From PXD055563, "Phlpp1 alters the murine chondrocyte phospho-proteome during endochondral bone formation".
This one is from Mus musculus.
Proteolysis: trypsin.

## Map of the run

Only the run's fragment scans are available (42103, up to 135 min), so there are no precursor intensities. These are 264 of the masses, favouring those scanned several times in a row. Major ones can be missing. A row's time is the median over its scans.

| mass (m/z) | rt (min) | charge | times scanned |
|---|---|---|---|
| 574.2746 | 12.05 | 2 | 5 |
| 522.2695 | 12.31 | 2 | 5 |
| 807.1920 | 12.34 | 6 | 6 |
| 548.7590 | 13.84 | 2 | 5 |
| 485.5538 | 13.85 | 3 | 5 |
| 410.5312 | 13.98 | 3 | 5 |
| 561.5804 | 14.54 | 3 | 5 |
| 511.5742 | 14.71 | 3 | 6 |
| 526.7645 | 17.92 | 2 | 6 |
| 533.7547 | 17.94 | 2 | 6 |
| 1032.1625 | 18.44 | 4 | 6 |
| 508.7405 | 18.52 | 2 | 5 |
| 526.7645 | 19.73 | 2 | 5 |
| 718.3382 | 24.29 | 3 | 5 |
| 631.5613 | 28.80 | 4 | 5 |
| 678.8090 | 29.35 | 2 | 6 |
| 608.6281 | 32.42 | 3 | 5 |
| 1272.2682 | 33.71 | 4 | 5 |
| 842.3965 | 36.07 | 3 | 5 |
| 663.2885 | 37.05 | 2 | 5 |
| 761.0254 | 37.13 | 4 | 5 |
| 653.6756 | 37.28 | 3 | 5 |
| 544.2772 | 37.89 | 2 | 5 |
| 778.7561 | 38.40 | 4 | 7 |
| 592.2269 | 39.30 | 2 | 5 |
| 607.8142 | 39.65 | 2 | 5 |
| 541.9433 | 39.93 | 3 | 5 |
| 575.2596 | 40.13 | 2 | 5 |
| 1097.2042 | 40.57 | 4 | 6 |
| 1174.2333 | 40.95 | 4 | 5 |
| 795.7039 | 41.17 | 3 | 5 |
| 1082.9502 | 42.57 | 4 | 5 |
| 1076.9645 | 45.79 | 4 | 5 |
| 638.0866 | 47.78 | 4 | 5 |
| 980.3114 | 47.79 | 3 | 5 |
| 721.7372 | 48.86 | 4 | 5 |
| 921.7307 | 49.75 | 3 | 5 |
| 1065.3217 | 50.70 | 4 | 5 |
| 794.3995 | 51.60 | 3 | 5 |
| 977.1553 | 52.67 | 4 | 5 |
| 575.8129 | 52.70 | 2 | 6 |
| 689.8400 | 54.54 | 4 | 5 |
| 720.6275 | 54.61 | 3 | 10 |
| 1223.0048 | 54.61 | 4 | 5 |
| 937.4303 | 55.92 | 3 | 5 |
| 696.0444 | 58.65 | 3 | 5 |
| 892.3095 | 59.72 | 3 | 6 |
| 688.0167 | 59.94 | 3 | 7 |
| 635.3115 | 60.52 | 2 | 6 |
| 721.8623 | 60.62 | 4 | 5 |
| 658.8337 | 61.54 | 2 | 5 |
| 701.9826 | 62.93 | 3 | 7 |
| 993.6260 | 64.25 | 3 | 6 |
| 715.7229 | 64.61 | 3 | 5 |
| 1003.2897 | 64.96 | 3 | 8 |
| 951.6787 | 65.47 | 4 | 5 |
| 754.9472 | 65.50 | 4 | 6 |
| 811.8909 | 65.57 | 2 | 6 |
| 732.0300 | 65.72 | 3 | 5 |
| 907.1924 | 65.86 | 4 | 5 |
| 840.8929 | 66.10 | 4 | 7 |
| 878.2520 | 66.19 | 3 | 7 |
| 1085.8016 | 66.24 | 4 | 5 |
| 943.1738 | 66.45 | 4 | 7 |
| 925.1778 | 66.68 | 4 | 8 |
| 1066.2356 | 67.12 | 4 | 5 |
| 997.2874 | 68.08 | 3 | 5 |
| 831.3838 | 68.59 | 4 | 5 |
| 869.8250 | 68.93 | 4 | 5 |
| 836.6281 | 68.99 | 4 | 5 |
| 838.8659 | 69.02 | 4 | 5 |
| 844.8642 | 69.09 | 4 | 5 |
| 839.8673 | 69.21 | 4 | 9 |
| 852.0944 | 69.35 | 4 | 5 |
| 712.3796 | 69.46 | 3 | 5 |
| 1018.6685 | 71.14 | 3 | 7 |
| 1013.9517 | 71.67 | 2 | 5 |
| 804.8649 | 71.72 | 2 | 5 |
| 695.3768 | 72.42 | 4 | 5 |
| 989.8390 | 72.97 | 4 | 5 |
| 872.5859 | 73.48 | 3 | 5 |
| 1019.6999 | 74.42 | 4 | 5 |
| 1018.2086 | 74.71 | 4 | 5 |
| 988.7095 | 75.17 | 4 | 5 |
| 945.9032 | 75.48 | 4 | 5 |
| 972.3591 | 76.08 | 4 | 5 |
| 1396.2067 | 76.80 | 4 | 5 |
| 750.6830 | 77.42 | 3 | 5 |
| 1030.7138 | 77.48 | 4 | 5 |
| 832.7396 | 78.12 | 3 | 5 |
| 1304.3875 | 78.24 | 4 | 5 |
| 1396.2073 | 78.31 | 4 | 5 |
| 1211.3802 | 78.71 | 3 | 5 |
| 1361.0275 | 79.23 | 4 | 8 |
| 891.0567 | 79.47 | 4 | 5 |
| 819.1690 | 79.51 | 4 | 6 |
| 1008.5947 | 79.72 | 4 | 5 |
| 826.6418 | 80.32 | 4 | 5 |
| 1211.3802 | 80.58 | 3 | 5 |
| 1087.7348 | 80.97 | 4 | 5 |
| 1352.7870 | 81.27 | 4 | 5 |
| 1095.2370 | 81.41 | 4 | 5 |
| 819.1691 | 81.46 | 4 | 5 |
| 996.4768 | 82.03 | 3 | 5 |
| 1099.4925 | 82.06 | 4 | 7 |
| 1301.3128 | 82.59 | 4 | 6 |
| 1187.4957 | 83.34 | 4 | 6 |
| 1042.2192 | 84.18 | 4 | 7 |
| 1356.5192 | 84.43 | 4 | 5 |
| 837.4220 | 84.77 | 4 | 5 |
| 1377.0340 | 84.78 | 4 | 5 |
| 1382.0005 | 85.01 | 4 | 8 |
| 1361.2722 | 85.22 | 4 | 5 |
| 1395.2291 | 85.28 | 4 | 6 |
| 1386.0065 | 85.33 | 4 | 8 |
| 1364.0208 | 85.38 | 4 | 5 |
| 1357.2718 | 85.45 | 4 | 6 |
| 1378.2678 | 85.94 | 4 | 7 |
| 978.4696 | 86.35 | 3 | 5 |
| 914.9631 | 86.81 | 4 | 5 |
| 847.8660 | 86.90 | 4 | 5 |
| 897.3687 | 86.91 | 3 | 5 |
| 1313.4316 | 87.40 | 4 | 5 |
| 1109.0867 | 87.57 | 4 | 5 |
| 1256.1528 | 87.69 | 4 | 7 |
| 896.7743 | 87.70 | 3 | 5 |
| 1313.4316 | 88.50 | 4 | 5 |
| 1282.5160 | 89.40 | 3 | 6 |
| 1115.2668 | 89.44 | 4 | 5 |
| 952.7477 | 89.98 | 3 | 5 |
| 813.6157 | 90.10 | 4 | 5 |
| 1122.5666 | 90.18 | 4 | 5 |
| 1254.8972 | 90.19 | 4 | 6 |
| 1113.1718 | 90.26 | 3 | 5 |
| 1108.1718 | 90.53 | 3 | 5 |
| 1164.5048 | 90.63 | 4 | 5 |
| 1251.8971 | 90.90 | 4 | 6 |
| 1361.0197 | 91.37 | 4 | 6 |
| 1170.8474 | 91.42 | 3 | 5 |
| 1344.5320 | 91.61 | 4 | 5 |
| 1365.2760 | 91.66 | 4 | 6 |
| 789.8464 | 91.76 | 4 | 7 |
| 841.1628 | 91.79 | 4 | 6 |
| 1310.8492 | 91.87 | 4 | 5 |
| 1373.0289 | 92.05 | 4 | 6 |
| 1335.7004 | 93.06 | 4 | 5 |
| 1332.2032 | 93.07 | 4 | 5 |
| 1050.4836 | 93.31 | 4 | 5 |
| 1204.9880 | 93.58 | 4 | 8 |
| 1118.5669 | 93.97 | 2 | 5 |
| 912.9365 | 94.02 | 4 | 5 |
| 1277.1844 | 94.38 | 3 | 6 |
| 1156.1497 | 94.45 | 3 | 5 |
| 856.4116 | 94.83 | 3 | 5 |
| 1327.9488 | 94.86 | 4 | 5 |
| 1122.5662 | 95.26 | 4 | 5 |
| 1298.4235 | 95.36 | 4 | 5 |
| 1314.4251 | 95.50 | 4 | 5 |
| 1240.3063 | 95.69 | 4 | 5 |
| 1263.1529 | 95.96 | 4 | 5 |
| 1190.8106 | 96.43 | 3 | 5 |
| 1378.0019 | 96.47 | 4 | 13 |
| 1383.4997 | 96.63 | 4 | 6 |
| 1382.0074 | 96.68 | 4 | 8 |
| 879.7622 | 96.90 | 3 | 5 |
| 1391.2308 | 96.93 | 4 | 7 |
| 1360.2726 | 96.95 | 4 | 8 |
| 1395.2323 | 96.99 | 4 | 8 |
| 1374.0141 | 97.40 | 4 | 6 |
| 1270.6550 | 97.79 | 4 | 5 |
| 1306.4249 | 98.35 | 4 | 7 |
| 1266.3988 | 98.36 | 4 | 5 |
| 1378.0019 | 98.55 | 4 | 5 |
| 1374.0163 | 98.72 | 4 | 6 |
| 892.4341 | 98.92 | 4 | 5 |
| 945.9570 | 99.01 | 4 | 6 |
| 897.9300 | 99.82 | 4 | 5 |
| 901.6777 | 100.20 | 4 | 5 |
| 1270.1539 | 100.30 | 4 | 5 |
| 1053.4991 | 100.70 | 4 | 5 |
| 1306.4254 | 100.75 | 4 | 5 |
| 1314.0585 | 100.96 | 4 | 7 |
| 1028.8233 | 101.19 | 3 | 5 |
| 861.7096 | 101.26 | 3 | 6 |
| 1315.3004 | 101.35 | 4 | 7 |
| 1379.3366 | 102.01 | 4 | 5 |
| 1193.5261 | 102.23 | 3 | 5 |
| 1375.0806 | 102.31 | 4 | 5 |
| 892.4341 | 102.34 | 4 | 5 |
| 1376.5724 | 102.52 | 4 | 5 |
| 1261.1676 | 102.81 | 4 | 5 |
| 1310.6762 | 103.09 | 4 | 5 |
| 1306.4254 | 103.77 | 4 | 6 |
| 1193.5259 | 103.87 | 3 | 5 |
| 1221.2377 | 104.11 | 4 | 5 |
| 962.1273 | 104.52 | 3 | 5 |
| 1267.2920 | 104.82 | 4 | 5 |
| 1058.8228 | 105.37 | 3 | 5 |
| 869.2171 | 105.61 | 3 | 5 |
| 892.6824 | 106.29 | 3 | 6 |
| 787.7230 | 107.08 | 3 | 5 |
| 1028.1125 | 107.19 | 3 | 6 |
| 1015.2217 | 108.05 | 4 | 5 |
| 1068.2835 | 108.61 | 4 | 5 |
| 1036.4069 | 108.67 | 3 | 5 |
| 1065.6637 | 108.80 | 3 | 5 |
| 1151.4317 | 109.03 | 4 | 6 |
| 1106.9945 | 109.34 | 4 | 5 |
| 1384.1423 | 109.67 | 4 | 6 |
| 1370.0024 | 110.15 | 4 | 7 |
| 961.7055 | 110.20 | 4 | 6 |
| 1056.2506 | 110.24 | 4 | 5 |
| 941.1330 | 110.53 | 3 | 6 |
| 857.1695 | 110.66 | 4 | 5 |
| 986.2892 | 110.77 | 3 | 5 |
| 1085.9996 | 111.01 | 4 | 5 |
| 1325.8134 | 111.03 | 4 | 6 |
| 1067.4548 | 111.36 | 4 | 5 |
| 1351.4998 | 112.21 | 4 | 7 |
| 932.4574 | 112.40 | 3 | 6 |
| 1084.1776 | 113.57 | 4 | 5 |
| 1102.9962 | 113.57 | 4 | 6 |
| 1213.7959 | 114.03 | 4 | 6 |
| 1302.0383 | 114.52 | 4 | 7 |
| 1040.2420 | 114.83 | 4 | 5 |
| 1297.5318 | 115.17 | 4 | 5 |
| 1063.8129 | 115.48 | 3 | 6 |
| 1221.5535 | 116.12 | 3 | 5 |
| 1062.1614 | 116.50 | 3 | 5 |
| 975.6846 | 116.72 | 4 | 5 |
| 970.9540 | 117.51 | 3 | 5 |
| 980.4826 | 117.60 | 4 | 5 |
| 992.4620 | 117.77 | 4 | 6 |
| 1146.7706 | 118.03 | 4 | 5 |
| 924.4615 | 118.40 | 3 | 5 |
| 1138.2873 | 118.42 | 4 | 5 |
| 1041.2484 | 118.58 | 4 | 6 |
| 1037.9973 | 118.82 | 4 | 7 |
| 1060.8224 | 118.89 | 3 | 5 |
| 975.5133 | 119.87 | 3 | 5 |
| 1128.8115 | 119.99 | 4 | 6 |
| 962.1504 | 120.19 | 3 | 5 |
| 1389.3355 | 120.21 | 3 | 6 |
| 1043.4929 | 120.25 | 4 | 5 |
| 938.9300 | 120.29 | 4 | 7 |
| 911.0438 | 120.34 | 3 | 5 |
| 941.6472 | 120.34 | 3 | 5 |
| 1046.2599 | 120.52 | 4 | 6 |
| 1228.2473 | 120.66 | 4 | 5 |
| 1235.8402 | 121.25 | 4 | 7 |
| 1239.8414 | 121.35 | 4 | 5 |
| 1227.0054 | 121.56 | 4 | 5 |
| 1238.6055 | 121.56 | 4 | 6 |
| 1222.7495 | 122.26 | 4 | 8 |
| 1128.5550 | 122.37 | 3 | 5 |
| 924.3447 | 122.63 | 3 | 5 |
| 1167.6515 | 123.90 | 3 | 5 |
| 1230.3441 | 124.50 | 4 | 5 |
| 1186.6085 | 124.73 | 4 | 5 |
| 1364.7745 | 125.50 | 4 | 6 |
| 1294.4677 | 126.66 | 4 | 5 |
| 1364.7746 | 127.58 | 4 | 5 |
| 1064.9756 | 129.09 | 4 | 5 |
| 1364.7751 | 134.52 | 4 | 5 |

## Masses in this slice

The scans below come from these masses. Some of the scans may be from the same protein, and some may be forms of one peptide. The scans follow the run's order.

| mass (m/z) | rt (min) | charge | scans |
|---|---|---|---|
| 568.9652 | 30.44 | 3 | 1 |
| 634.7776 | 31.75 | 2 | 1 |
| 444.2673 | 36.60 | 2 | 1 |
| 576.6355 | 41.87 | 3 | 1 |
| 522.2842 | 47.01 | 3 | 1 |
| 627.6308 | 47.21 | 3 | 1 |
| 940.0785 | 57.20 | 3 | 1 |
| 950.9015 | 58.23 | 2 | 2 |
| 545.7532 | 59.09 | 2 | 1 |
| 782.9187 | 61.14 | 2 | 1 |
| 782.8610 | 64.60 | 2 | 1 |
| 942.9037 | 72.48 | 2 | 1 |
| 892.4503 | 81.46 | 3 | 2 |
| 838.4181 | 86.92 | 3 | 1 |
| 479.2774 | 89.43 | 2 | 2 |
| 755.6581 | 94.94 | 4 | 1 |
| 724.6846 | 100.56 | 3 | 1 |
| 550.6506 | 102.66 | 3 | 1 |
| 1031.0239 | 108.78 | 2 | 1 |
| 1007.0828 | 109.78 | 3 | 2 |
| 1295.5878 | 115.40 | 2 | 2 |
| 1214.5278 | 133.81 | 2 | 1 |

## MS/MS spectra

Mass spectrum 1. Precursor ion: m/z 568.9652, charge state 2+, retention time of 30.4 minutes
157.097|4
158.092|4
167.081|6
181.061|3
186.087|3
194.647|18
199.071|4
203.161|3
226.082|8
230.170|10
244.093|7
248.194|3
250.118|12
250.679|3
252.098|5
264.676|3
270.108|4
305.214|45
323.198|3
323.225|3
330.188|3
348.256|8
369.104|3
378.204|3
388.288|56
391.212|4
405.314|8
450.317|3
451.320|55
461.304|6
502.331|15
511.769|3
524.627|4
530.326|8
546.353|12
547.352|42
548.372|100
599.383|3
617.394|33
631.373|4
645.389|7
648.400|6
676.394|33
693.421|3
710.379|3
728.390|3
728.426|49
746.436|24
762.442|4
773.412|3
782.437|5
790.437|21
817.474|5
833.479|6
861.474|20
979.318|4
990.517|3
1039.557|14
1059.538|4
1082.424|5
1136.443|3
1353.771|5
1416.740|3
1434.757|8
Interpretation: unknown

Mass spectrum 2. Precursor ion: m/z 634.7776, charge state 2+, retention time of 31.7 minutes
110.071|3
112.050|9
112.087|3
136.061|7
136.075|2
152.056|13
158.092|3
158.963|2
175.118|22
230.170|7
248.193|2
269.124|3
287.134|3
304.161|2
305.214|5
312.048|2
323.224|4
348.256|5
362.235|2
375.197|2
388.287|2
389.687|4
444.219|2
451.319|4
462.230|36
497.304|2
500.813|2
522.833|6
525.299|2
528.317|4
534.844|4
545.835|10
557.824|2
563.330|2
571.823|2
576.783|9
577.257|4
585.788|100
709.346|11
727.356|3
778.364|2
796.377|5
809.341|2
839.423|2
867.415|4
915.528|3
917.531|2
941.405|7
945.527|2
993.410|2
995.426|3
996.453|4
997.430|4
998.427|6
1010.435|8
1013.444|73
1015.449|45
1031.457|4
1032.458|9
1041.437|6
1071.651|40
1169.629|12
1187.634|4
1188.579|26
Interpretation: [TMTpro]-GYS[Phospho]DSAER
Confidence: confident, 98%
Source protein: 3',5'-cyclic-AMP phosphodiesterase 4A (Pde4a, O89084)
Fragment assignments: 112.087 [R-NH3 immonium]; 136.075 [Y immonium]; 158.092 [y1-NH3+]; 175.118 [y1+]; 287.134 [y2-NH3+]; 304.161 [y2+]; 305.214 [cleaved tag]; 362.235 [b1+]; 375.197 [y3+]; 444.219 [y4-H2O+]; 462.230 [y4+]; 497.304 [a2+]; 525.299 [b2+]; 577.257 [y5+]; 585.788 [precursor-H3PO4++]; 709.346 [b4-H3PO4+]; 796.377 [b5-H3PO4+]; 809.341 [y7-H3PO4+]; 867.415 [b6-H3PO4+]; 996.453 [b7-H3PO4+]

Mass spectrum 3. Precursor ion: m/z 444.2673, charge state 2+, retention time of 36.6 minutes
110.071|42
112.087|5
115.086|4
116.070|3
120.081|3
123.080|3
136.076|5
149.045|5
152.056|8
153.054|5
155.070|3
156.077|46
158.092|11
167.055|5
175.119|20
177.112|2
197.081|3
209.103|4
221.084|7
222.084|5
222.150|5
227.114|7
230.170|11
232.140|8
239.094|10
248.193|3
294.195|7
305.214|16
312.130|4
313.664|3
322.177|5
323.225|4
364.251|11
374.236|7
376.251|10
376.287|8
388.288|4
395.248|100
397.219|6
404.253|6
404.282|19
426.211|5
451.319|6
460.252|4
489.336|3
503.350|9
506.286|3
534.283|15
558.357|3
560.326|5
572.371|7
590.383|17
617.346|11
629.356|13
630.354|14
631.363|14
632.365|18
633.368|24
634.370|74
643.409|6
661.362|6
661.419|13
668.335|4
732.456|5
Interpretation: no reliable match

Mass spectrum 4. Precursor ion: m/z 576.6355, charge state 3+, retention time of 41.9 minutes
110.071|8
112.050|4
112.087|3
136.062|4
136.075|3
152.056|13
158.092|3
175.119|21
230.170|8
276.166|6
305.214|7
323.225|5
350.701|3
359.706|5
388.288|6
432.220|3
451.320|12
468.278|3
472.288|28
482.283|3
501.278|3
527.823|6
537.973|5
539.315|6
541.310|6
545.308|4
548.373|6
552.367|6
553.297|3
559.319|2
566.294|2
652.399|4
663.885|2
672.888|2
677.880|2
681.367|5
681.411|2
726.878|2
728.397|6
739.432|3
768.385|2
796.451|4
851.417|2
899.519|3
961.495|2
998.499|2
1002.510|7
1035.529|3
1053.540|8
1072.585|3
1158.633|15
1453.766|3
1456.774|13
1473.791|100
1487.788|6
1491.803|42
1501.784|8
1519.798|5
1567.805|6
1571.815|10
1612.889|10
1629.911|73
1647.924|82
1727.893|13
Interpretation: [TMTpro]-YALSGHRS[Phospho]PVTR
Confidence: confident, 99%
Source protein: Platelet-activating factor acetylhydrolase IB subunit beta (Pafah1b1, P63005)
Fragment assignments: 110.071 [H immonium]; 112.087 [R-NH3 immonium]; 136.075 [Y immonium]; 158.092 [y1-NH3+]; 175.119 [y1+]; 276.166 [y2+]; 305.214 [cleaved tag]; 468.278 [b1+]; 472.288 [y4+]; 539.315 [b2+]; 541.310 [y5-H3PO4+]; 545.308 [b7++]; 652.399 [b3+]; 677.880 [b10-H3PO4++]; 739.432 [b4+]; 768.385 [b11-H2O++]; 796.451 [b5+]; 1072.585 [b7-NH3+]; 1158.633 [b8-H3PO4+]; 1727.893 [precursor+]

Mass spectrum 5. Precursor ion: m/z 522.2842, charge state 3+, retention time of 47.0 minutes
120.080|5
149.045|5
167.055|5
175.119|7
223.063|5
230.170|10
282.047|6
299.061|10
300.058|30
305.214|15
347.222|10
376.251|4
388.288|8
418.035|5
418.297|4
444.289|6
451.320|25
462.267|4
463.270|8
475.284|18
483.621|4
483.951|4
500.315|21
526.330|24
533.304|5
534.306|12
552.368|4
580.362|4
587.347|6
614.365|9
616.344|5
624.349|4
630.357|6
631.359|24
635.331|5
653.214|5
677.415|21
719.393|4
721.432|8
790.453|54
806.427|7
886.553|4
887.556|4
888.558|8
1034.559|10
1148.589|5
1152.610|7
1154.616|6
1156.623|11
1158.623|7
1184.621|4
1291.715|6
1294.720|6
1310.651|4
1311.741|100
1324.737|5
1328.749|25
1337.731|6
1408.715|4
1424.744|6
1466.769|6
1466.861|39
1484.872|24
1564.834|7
Interpretation: [TMTpro]-RPYS[Phospho]PEK[TMTpro]
Confidence: confident, 98%
Source protein: Nuclear cap-binding protein subunit 3 (Ncbp3, Q8BZR9)
Fragment assignments: 305.214 [cleaved tag]; 451.320 [y1+]; 580.362 [y2+]; 677.415 [y3+]; 721.432 [b3+]; 790.453 [b4-H3PO4+]; 1564.834 [precursor+]

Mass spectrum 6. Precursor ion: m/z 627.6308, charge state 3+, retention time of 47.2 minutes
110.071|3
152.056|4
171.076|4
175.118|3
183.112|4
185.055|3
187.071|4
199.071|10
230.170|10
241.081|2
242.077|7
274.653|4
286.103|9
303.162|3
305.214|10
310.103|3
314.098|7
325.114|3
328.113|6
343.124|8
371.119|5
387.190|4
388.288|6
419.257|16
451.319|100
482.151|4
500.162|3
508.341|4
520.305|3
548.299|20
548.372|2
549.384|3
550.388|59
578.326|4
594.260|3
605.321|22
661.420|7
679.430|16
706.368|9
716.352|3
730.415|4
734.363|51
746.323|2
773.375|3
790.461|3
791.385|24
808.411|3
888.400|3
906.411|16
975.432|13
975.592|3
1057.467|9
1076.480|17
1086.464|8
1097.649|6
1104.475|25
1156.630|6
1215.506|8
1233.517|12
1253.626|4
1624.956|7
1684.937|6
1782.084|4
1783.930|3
Interpretation: [TMTpro]-NEGEGDS[Phospho]EEVK[TMTpro]
Confidence: confident, 99%
Source protein: CAAX prenyl protease 1 homolog (Zmpste24, Q80W54)
Fragment assignments: 187.071 [int(EG)]; 305.214 [cleaved tag]; 419.257 [b1+]; 451.319 [y1+]; 520.305 [a2+]; 548.299 [b2+]; 550.388 [y2+]; 605.321 [b3+]; 661.420 [y3-H2O+]; 679.430 [y3+]; 706.368 [a4+]; 716.352 [b4-H2O+]; 734.363 [b4+]; 773.375 [b5-H2O+]; 790.461 [y4-H2O+]; 791.385 [b5+]; 888.400 [b6-H2O+]; 906.411 [b6+]; 975.432 [b7-H3PO4+]; 1104.475 [b8-H3PO4+]; 1233.517 [b9-H3PO4+]

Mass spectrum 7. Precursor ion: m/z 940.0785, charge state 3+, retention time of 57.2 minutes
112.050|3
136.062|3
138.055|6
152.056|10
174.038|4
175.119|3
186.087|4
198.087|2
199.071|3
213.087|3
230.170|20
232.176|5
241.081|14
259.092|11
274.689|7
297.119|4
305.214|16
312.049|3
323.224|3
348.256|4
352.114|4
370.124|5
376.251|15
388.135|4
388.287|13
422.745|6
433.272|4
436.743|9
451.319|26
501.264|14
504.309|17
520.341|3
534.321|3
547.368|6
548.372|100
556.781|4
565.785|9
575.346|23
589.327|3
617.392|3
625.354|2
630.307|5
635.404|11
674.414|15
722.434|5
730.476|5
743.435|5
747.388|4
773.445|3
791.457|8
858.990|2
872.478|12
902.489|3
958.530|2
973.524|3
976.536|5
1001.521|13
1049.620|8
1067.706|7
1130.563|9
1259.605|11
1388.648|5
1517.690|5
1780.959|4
Interpretation: [TMTpro]-AQAVS[Phospho]EEEEEEEGQS[Phospho]SSPK[TMTpro]
Confidence: fairly confident, 95%
Source protein: ATP-dependent RNA helicase DDX24 (Ddx24, Q9ESV0)
Fragment assignments: 186.087 [int(GQ)]; 241.081 [int(EE-H2O)]; 259.092 [int(EE)]; 274.689 [y2++]; 305.214 [cleaved tag]; 348.256 [a1+]; 370.124 [int(EEE-H2O)]; 376.251 [b1+]; 388.135 [int(EEE)]; 451.319 [y1+]; 504.309 [b2+]; 548.372 [y2+]; 575.346 [b3+]; 617.392 [y3-H2O+]; 635.404 [y3+]; 674.414 [b4+]; 722.434 [y4+]; 743.435 [b5-H3PO4+]; 791.457 [y5-H3PO4+]; 872.478 [b6-H3PO4+]; 976.536 [y7-H3PO4+]; 1001.521 [b7-H3PO4+]; 1130.563 [b8-H3PO4+]; 1259.605 [b9-H3PO4+]; 1388.648 [b10-H3PO4+]; 1517.690 [b11-H3PO4+]

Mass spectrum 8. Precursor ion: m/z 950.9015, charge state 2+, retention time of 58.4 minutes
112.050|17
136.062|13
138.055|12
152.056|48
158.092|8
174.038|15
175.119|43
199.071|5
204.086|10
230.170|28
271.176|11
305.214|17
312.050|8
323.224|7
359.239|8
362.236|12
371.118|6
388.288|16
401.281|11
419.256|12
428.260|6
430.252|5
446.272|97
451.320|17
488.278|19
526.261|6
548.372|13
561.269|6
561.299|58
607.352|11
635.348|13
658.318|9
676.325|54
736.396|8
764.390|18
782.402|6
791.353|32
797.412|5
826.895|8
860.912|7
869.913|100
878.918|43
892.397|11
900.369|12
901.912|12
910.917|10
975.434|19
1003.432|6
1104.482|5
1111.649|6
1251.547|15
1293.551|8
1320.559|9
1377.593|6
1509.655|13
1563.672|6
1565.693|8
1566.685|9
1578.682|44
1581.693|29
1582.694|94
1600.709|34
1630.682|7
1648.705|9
Interpretation: [TMTpro]-GGS[Phospho]FEM[Oxidation]TDDDSAIR
Confidence: confident, 99%
Source protein: ATP-dependent RNA helicase DHX30 (Dhx30, Q99PU8)
Fragment assignments: 158.092 [y1-NH3+]; 175.119 [y1+]; 271.176 [y2-NH3+]; 305.214 [cleaved tag]; 359.239 [y3+]; 362.236 [b1+]; 419.256 [b2+]; 428.260 [y4-H2O+]; 446.272 [y4+]; 488.278 [b3-H3PO4+]; 561.299 [y5+]; 635.348 [b4-H3PO4+]; 658.318 [y6-H2O+]; 676.325 [y6+]; 764.390 [b5-H3PO4+]; 791.353 [y7+]; 892.397 [y8+]; 901.912 [precursor-H3PO4++]; 975.434 [y9-CH4SO+]; 1104.482 [y10-CH4SO+]; 1251.547 [y11-CH4SO+]

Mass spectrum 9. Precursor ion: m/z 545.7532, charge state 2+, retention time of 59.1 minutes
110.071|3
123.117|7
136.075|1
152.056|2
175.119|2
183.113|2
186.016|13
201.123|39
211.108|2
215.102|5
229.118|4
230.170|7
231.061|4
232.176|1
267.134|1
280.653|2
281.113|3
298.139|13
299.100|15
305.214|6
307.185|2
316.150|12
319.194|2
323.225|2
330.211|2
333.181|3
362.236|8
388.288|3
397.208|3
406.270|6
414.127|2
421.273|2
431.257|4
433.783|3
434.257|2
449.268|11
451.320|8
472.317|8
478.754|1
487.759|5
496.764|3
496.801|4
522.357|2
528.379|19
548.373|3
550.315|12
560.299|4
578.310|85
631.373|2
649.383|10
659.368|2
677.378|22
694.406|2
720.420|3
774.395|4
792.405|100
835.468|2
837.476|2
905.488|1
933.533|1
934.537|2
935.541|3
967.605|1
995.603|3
Interpretation: [TMTpro]-GSEVDLS[Phospho]
Confidence: tentative, 50%
Also possible: [TMTpro]-GSEVDIS[Phospho] (tentative, 50%)
These differ only by I and L, which have the same mass.
Source protein: Zinc finger protein 579 (Znf579, Q80VM4) (or a close relative)
Fragment assignments (top candidate): 186.016 [y1+]; 201.123 [y2-H3PO4+]; 211.108 [int(EV-H2O)]; 215.102 [int(VD)]; 229.118 [int(EV)]; 299.100 [y2+]; 305.214 [cleaved tag]; 316.150 [y3-H3PO4+]; 362.236 [b1+]; 414.127 [y3+]; 421.273 [a2+]; 431.257 [b2-H2O+]; 449.268 [b2+]; 496.764 [precursor-H3PO4++]; 550.315 [a3+]; 560.299 [b3-H2O+]; 578.310 [b3+]; 649.383 [a4+]; 659.368 [b4-H2O+]; 677.378 [b4+]; 774.395 [b5-H2O+]; 792.405 [b5+]; 905.488 [b6+]

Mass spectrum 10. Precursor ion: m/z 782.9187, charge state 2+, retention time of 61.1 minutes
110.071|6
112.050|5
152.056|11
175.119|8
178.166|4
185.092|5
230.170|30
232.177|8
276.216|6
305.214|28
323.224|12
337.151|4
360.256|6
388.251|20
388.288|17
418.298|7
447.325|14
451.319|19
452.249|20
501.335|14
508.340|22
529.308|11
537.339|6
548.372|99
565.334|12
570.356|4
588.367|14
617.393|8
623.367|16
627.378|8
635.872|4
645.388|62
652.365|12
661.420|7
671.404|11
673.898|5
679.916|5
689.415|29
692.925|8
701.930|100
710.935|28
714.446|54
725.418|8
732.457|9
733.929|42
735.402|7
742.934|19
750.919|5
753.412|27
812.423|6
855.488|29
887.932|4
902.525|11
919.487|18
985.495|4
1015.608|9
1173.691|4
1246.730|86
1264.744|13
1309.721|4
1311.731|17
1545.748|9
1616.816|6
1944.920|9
Interpretation: [TMTpro]-M[Oxidation]ISTPS[Phospho]PK[TMTpro]
Confidence: confident, 99%
Source protein: Nuclear cap-binding protein subunit 3 (Ncbp3, Q8BZR9)
Fragment assignments: 305.214 [cleaved tag]; 451.319 [y1+]; 452.249 [b1+]; 501.335 [b2-CH4SO+]; 537.339 [a2+]; 548.372 [y2+]; 565.334 [b2+]; 588.367 [b3-CH4SO+]; 617.393 [y3-H3PO4+]; 652.365 [b3+]; 689.415 [b4-CH4SO+]; 714.446 [y4-H3PO4+]; 725.418 [a4+]; 733.929 [precursor-H3PO4++]; 735.402 [b4-H2O+]; 750.919 [precursor-CH4SO++]; 753.412 [b4+]; 812.423 [y4+]; 902.525 [y6-H3PO4+]; 919.487 [b6-H3PO4+]; 1015.608 [y7-H3PO4+]

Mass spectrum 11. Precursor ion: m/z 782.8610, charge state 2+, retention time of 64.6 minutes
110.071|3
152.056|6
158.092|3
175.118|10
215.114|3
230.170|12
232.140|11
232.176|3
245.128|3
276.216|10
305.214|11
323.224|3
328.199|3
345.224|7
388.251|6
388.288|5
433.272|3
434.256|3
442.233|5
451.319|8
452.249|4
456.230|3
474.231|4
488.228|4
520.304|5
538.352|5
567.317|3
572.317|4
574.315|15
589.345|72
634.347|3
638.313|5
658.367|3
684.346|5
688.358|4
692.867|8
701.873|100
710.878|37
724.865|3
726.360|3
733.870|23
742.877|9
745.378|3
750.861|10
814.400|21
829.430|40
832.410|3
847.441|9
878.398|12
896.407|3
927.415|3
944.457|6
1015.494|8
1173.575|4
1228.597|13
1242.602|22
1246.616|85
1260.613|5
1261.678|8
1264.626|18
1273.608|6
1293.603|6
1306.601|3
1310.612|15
Interpretation: [TMTpro]-M[Oxidation]ADGGGS[Phospho]PFLGR
Confidence: confident, 99%
Source protein: Vinexin (Sorbs3, Q9R1Z8)
Fragment assignments: 158.092 [y1-NH3+]; 175.118 [y1+]; 215.114 [y2-NH3+]; 232.140 [y2+]; 305.214 [cleaved tag]; 328.199 [y3-NH3+]; 345.224 [y3+]; 452.249 [b1+]; 572.317 [y5-NH3+]; 574.315 [b3-CH4SO+]; 589.345 [y5+]; 638.313 [b3+]; 658.367 [y6-H3PO4+]; 688.358 [b5-CH4SO+]; 733.870 [precursor-H3PO4++]; 745.378 [b6-CH4SO+]; 750.861 [precursor-CH4SO++]; 829.430 [y9-H3PO4+]; 878.398 [b7-H3PO4+]; 927.415 [y9+]; 944.457 [y10-H3PO4+]; 1015.494 [y11-H3PO4+]

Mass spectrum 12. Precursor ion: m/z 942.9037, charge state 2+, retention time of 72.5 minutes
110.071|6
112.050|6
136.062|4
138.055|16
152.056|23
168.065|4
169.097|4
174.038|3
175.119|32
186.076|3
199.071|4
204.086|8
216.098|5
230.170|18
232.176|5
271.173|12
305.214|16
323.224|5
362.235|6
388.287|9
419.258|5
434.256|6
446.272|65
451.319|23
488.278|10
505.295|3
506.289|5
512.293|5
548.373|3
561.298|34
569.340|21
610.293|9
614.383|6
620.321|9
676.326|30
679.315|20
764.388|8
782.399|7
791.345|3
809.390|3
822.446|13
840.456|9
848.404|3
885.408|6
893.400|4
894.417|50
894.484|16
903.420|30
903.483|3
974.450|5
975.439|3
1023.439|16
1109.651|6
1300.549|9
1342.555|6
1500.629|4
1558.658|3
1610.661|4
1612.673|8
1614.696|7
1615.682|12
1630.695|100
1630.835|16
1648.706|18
Compared with scan 8, this peptide measures about 16.00 Da lighter. Recurring here: scan 8's b1+, b2+, y1+, y4+, y5+, y6+ and y7+.
Interpretation: [TMTpro]-GGSFEMT[Phospho]DDDSAIR
Confidence: tentative, 55%
Also possible: [TMTpro]-GGS[Phospho]FEMTDDDSAIR (tentative, 45%)
Too few site-determining ions to place the modification firmly.
Source protein: ATP-dependent RNA helicase DHX30 (Dhx30, Q99PU8)
Fragment assignments (top candidate): 175.119 [y1+]; 271.173 [y2-NH3+]; 305.214 [cleaved tag]; 362.235 [b1+]; 419.258 [b2+]; 446.272 [y4+]; 488.278 [b3-H2O+]; 506.289 [b3+]; 561.298 [y5+]; 676.326 [y6+]; 764.388 [b5-H2O+]; 782.399 [b5+]; 791.345 [y7+]

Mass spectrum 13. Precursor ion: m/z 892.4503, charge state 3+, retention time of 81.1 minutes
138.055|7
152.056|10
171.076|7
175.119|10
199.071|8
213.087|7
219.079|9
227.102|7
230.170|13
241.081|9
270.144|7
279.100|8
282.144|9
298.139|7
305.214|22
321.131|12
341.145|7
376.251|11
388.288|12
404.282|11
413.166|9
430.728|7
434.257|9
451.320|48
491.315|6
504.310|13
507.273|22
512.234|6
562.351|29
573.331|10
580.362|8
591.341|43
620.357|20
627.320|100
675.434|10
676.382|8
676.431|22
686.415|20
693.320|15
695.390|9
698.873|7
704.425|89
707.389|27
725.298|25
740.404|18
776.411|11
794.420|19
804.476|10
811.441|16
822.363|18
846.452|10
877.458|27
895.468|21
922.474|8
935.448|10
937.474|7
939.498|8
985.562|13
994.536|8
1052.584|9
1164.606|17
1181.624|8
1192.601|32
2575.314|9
Interpretation: [TMTpro]-AQSLPPSPENAELQAIPGS[Phospho]QTR
Confidence: tentative, 55%
Also possible: [TMTpro]-AQSLPPSPENAELQAIPGSQT[Phospho]R (tentative, 45%)
Too few site-determining ions to place the modification firmly.
Source protein: Metal transporter CNNM3 (Cnnm3, Q32NY4)
Fragment assignments (top candidate): 175.119 [y1+]; 282.144 [int(PPS)]; 305.214 [cleaved tag]; 341.145 [int(PEN)]; 376.251 [b1+]; 504.310 [b2+]; 573.331 [b3-H2O+]; 591.341 [b3+]; 627.320 [y6-H3PO4+]; 676.431 [a4+]; 686.415 [b4-H2O+]; 704.425 [b4+]; 725.298 [y6+]; 740.404 [y7-H3PO4+]; 811.441 [y8-H3PO4+]; 937.474 [y18-H3PO4++]; 939.498 [y9-H3PO4+]; 985.562 [b7+]; 1052.584 [y10-H3PO4+]; 1181.624 [y11-H3PO4+]

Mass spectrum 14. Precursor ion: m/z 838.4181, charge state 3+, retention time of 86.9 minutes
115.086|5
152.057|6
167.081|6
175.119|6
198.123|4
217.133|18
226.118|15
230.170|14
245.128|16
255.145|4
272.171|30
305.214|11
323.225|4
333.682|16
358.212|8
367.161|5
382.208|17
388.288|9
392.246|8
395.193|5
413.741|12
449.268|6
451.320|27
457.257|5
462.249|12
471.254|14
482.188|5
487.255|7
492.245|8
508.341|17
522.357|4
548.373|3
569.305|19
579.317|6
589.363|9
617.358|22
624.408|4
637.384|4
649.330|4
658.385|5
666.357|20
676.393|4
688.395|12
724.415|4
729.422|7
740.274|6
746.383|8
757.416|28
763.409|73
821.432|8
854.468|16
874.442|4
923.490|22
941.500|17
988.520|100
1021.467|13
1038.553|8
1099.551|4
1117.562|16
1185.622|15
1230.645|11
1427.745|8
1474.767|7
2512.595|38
Interpretation: [TMTpro]-SGPAAS[Phospho]PSPFLEPQPPPAEPR
Confidence: fairly confident, 95%
Source protein: Centromere protein T (Cenpt, Q3TJM4)
Fragment assignments: 175.119 [y1+]; 198.123 [int(PQ-CO)]; 217.133 [int(PF-CO)]; 226.118 [int(PQ)]; 245.128 [int(PF)]; 255.145 [y2-NH3+]; 272.171 [y2+]; 305.214 [cleaved tag]; 333.682 [y6++]; 358.212 [int(PFL)]; 382.208 [y7++]; 392.246 [b1+]; 395.193 [int(PPAE)]; 449.268 [b2+]; 487.255 [int(PFLE)]; 492.245 [int(PPPAE)]; 569.305 [y5+]; 589.363 [a4+]; 617.358 [b4+]; 649.330 [y6-NH3+]; 666.357 [y6+]; 688.395 [b5+]; 746.383 [y7-NH3+]; 757.416 [b6-H3PO4+]; 763.409 [y7+]; 854.468 [b7-H3PO4+]; 874.442 [y8-NH3+]; 941.500 [b8-H3PO4+]; 988.520 [y9+]; 1021.467 [b8-H2O+]; 1038.553 [b9-H3PO4+]; 1099.551 [y10-H2O+]; 1117.562 [y10+]; 1185.622 [b10-H3PO4+]; 1230.645 [y11+]; 1427.745 [b12-H3PO4+]; 1474.767 [y13+]

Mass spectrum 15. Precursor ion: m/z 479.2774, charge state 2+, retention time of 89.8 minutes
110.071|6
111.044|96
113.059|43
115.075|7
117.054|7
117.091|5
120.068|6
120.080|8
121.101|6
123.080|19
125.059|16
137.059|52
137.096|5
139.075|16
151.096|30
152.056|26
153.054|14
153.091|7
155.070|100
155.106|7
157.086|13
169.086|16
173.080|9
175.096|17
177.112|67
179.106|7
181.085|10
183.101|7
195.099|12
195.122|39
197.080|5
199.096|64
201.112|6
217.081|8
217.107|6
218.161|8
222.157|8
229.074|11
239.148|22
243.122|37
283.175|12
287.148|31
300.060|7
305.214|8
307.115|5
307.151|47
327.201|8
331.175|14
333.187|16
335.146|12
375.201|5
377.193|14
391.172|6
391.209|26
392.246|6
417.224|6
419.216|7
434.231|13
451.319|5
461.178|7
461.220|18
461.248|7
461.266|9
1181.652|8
Interpretation: no confident match

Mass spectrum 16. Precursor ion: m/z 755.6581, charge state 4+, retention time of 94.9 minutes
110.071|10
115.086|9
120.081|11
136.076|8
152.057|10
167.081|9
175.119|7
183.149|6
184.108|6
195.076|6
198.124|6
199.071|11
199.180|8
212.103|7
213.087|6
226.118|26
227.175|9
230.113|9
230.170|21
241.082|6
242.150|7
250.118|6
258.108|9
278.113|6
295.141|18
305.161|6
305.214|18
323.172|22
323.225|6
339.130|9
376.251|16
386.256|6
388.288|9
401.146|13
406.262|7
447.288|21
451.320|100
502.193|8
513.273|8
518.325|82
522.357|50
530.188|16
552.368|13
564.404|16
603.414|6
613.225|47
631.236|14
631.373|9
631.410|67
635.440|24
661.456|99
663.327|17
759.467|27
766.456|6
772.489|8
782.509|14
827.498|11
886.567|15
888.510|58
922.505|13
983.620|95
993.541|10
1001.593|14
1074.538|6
Interpretation: [TMTpro]-AAALQELQTQASQS[Phospho]PQPPQPLK[TMTpro]
Confidence: leaning, 65%
Also possible: [TMTpro]-AAALQELQTQAS[Phospho]QSPQPPQPLK[TMTpro] (doubtful, 15%); [TMTpro]-AAALQELQT[Phospho]QASQSPQPPQPLK[TMTpro] (doubtful, 15%)
Too few site-determining ions to place the modification firmly.
Source protein: Zinc finger protein 579 (Znf579, Q80VM4)
Fragment assignments (top candidate): 198.124 [int(PQ-CO)]; 212.103 [int(QT-H2O)]; 226.118 [int(PQ)]; 230.113 [int(QT)]; 242.150 [int(LQ)]; 258.108 [int(QE)]; 305.214 [cleaved tag]; 323.172 [int(PQP)]; 376.251 [b1+]; 447.288 [b2+]; 451.320 [y1+]; 518.325 [b3+]; 564.404 [y2+]; 603.414 [a4+]; 631.410 [b4+]; 661.456 [y3+]; 759.467 [b5+]; 772.489 [y4-NH3+]; 886.567 [y5+]; 888.510 [b6+]; 983.620 [y6+]; 1001.593 [b7+]

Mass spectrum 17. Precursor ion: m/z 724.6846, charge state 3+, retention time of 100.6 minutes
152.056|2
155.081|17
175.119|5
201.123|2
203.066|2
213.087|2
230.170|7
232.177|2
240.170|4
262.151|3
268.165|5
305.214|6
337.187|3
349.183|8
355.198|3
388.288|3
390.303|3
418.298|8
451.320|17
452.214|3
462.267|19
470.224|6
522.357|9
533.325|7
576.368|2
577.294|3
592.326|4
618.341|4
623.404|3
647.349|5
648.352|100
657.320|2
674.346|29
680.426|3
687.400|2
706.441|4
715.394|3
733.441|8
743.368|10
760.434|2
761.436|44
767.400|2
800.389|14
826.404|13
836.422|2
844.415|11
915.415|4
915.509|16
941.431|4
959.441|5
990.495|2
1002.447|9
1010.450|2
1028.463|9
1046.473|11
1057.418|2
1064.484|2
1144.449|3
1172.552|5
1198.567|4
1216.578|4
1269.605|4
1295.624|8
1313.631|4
Interpretation: [TMTpro]-IDDIPGLSDTS[Phospho]PDLSSR
Confidence: fairly confident, 95%
Source protein: Solute carrier family 12 member 6 (Slc12a6, Q924N4)
Fragment assignments: 155.081 [int(PG)]; 175.119 [y1+]; 201.123 [int(LS)]; 203.066 [int(SD)]; 213.087 [int(PD)]; 262.151 [y2+]; 268.165 [int(IPG)]; 305.214 [cleaved tag]; 349.183 [y3+]; 355.198 [int(PGLS)]; 390.303 [a1+]; 418.298 [b1+]; 462.267 [y4+]; 470.224 [int(PGLSD)]; 533.325 [b2+]; 577.294 [y5+]; 648.352 [b3+]; 657.320 [y6-NH3+]; 674.346 [y6+]; 733.441 [a4+]; 743.368 [y7-H3PO4+]; 761.436 [b4+]; 844.415 [y8-H3PO4+]; 915.509 [b6+]; 959.441 [y9-H3PO4+]; 1046.473 [y10-H3PO4+]; 1057.418 [y9+]; 1144.449 [y10+]; 1216.578 [y12-H3PO4+]; 1313.631 [y13-H3PO4+]

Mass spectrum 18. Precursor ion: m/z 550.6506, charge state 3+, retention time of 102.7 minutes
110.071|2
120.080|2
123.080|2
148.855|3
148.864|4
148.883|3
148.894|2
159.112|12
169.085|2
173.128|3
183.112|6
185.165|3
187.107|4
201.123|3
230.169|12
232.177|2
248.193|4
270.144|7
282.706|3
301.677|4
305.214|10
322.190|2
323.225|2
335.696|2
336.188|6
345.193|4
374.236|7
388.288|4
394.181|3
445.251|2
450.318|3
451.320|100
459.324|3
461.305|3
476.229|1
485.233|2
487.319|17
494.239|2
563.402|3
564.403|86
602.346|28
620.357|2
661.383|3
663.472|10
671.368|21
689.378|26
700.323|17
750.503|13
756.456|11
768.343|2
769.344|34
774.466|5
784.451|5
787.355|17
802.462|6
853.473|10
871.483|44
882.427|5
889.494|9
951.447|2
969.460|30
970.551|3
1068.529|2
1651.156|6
Interpretation: [TMTpro]-S[Phospho]IDSLSVLK[TMTpro]
Confidence: confident, 99%
Source protein: Spermatogenesis associated 13 (Spata13, E9Q3I3)
Fragment assignments: 159.112 [int(SV-CO)]; 173.128 [int(SL-CO)]; 183.112 [int(SL-H2O)]; 187.107 [int(SV)]; 201.123 [int(SL)]; 282.706 [y2++]; 305.214 [cleaved tag]; 451.320 [y1+]; 487.319 [b2-H3PO4+]; 564.403 [y2+]; 602.346 [b3-H3PO4+]; 663.472 [y3+]; 689.378 [b4-H3PO4+]; 700.323 [b3+]; 750.503 [y4+]; 769.344 [b4-H2O+]; 787.355 [b4+]; 802.462 [b5-H3PO4+]; 882.427 [b5-H2O+]; 889.494 [b6-H3PO4+]; 969.460 [b6-H2O+]; 1068.529 [b7-H2O+]

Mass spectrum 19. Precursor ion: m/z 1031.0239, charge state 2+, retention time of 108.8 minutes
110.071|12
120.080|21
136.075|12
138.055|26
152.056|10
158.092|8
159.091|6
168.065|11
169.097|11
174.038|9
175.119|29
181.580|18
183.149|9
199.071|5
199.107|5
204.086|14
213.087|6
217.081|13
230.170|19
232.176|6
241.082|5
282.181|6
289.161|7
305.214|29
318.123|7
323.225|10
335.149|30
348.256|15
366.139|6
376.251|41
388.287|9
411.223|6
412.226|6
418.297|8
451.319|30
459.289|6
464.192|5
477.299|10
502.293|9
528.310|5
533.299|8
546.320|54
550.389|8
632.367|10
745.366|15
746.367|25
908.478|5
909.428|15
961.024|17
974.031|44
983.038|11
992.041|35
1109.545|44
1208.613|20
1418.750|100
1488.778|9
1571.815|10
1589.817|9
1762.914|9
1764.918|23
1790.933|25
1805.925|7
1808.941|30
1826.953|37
Interpretation: [TMTpro]-ATS[Phospho]PLVSLYPALEC[Carbamidomethyl]R
Confidence: fairly confident, 90%
Also possible: [TMTpro]-ATSPLVS[Phospho]LYPALEC[Carbamidomethyl]R (doubtful, 10%)
Too few site-determining ions to place the modification firmly.
Source protein: OTU domain-containing protein 5 (Otud5, Q3U2S4)
Fragment assignments (top candidate): 136.075 [Y immonium]; 158.092 [y1-NH3+]; 175.119 [y1+]; 282.181 [int(PAL)]; 305.214 [cleaved tag]; 318.123 [y2-NH3+]; 335.149 [y2+]; 348.256 [a1+]; 376.251 [b1+]; 411.223 [int(PALE)]; 459.289 [b2-H2O+]; 464.192 [y3+]; 477.299 [b2+]; 546.320 [b3-H3PO4+]; 745.366 [y6+]

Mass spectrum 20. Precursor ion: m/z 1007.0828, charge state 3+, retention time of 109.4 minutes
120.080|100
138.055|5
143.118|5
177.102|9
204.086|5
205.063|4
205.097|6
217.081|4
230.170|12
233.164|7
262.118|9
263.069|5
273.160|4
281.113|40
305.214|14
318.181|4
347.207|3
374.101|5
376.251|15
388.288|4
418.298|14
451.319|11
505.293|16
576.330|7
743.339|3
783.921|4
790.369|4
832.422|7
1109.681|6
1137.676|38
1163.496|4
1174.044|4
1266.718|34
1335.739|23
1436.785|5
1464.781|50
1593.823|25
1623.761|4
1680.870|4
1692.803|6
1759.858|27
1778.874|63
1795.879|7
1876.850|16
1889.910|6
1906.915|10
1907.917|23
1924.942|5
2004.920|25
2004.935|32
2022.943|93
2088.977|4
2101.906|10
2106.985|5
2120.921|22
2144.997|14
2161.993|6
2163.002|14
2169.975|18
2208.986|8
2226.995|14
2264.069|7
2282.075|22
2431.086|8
Interpretation: [TMTpro]-AEAK[TMTpro]EES[Phospho]EES[Phospho]DEDM[Oxidation]GFGLFD
Confidence: confident, 99%
Source protein: Large ribosomal subunit protein uL10 (Rplp0, P14869)
Fragment assignments: 120.080 [F immonium]; 262.118 [int(GFG)]; 281.113 [y2+]; 305.214 [cleaved tag]; 318.181 [int(FGL)]; 376.251 [b1+]; 505.293 [b2+]; 576.330 [b3+]; 1109.681 [a5+]; 1137.676 [b5+]; 1266.718 [b6+]; 1335.739 [b7-H3PO4+]; 1464.781 [b8-H3PO4+]; 1593.823 [b9-H3PO4+]

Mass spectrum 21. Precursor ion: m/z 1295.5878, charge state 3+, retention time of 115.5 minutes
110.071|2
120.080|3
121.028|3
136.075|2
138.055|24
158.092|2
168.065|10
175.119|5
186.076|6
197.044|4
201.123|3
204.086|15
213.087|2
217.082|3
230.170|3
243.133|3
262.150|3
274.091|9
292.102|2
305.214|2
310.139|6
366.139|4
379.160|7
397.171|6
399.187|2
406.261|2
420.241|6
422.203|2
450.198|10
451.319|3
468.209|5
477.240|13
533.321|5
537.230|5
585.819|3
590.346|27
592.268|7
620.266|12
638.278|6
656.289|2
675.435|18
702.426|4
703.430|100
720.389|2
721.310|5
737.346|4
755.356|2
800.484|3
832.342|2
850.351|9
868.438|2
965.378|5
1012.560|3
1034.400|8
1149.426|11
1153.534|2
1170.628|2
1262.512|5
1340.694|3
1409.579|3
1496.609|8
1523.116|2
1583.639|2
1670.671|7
Interpretation: [TMTpro]-DLGLPPDSASTVLSSELESSSFIDS[Phospho]DEEDNTSR as its M+1 isotope
Confidence: confident, 99%
Source protein: Segment polarity protein dishevelled homolog DVL-1 (Dvl1, P51141)
Fragment assignments: 120.080 [F immonium]; 158.092 [y1-NH3+]; 175.119 [y1+]; 201.123 [int(TV)]; 213.087 [int(PD)]; 217.082 [int(SE)]; 243.133 [int(EL)]; 262.150 [y2+]; 305.214 [cleaved tag]; 310.139 [int(PPD)]; 397.171 [int(PPDS)]; 420.241 [b1+]; 468.209 [int(PPDSA)]; 477.240 [y4+]; 533.321 [b2+]; 590.346 [b3+]; 592.268 [y5+]; 675.435 [a4+]; 703.430 [b4+]; 721.310 [y6+]; 800.484 [b5+]; 832.342 [y7-H2O+]; 850.351 [y7+]; 965.378 [y8+]; 1012.560 [b7+]; 1034.400 [y9-H3PO4+]; 1149.426 [y10-H3PO4+]; 1170.628 [b9+]; 1262.512 [y11-H3PO4+]; 1340.694 [b11-H2O+]; 1409.579 [y12-H3PO4+]; 1496.609 [y13-H3PO4+]; 1583.639 [y14-H3PO4+]; 1670.671 [y15-H3PO4+]

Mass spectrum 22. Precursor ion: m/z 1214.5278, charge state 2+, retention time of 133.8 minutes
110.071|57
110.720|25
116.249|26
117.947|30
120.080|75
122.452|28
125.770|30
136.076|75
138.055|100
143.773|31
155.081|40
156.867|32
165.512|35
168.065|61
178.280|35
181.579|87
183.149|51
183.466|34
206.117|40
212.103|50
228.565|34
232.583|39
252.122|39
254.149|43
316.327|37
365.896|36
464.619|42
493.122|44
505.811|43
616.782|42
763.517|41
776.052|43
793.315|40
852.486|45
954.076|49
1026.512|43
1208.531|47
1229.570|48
Interpretation: unassigned

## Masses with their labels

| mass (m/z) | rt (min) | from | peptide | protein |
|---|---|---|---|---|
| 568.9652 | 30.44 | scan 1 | not assigned | - |
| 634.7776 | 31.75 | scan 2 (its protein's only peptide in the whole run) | [TMTpro]-GYS[Phospho]DSAER | Pde4a (rests on one peptide) |
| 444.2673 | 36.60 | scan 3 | not assigned | - |
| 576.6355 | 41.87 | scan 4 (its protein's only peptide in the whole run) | [TMTpro]-YALSGHRS[Phospho]PVTR | Pafah1b1 (rests on one peptide) |
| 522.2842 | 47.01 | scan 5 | [TMTpro]-RPYS[Phospho]PEK[TMTpro] | Ncbp3 |
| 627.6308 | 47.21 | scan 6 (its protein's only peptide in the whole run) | [TMTpro]-NEGEGDS[Phospho]EEVK[TMTpro] | Zmpste24 (rests on one peptide) |
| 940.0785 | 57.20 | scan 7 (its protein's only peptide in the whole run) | [TMTpro]-AQAVS[Phospho]EEEEEEEGQS[Phospho]SSPK[TMTpro] | Ddx24 (rests on one peptide) |
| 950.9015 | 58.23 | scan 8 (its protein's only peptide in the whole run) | [TMTpro]-GGS[Phospho]FEM[Oxidation]TDDDSAIR | Dhx30 (rests on one peptide) |
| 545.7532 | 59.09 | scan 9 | [TMTpro]-GSEVDLS[Phospho] (I or L uncertain) | Znf579 (or a close relative) |
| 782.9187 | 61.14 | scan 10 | [TMTpro]-M[Oxidation]ISTPS[Phospho]PK[TMTpro] | Ncbp3 |
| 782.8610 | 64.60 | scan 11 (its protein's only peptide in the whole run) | [TMTpro]-M[Oxidation]ADGGGS[Phospho]PFLGR | Sorbs3 (rests on one peptide) |
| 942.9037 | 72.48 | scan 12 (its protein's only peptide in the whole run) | [TMTpro]-GGSFEMT[Phospho]DDDSAIR (site uncertain) | Dhx30 (rests on one peptide) |
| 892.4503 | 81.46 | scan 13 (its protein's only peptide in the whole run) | [TMTpro]-AQSLPPSPENAELQAIPGS[Phospho]QTR (site uncertain) | Cnnm3 (rests on one peptide) |
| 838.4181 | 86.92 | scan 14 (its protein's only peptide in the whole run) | [TMTpro]-SGPAAS[Phospho]PSPFLEPQPPPAEPR | Cenpt (rests on one peptide) |
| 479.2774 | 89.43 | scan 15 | not assigned | - |
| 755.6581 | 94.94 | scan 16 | [TMTpro]-AAALQELQTQASQS[Phospho]PQPPQPLK[TMTpro] (site uncertain) | Znf579 |
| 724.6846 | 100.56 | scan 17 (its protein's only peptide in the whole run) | [TMTpro]-IDDIPGLSDTS[Phospho]PDLSSR | Slc12a6 (rests on one peptide) |
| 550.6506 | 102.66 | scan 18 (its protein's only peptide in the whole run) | [TMTpro]-S[Phospho]IDSLSVLK[TMTpro] | Spata13 (rests on one peptide) |
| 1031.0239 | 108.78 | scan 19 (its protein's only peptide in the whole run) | [TMTpro]-ATS[Phospho]PLVSLYPALEC[Carbamidomethyl]R (site uncertain) | Otud5 (rests on one peptide) |
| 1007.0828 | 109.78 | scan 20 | [TMTpro]-AEAK[TMTpro]EES[Phospho]EES[Phospho]DEDM[Oxidation]GFGLFD | Rplp0 |
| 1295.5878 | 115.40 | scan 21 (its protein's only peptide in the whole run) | [TMTpro]-DLGLPPDSASTVLSSELESSSFIDS[Phospho]DEEDNTSR as its M+1 isotope | Dvl1 (rests on one peptide) |
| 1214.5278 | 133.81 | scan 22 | not assigned | - |

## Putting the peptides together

- Scans 5 and 10: 2 peptides of Nuclear cap-binding protein subunit 3 (Ncbp3, Q8BZR9). These scans cover residues 405-412 and 492-498 of its 615 residues.
- Scans 9 and 16: 2 peptides of Zinc finger protein 579 (Znf579, Q80VM4). These scans cover residues 127-133 and 473-494 of its 562 residues. 1 of the peptides could also come from a close relative.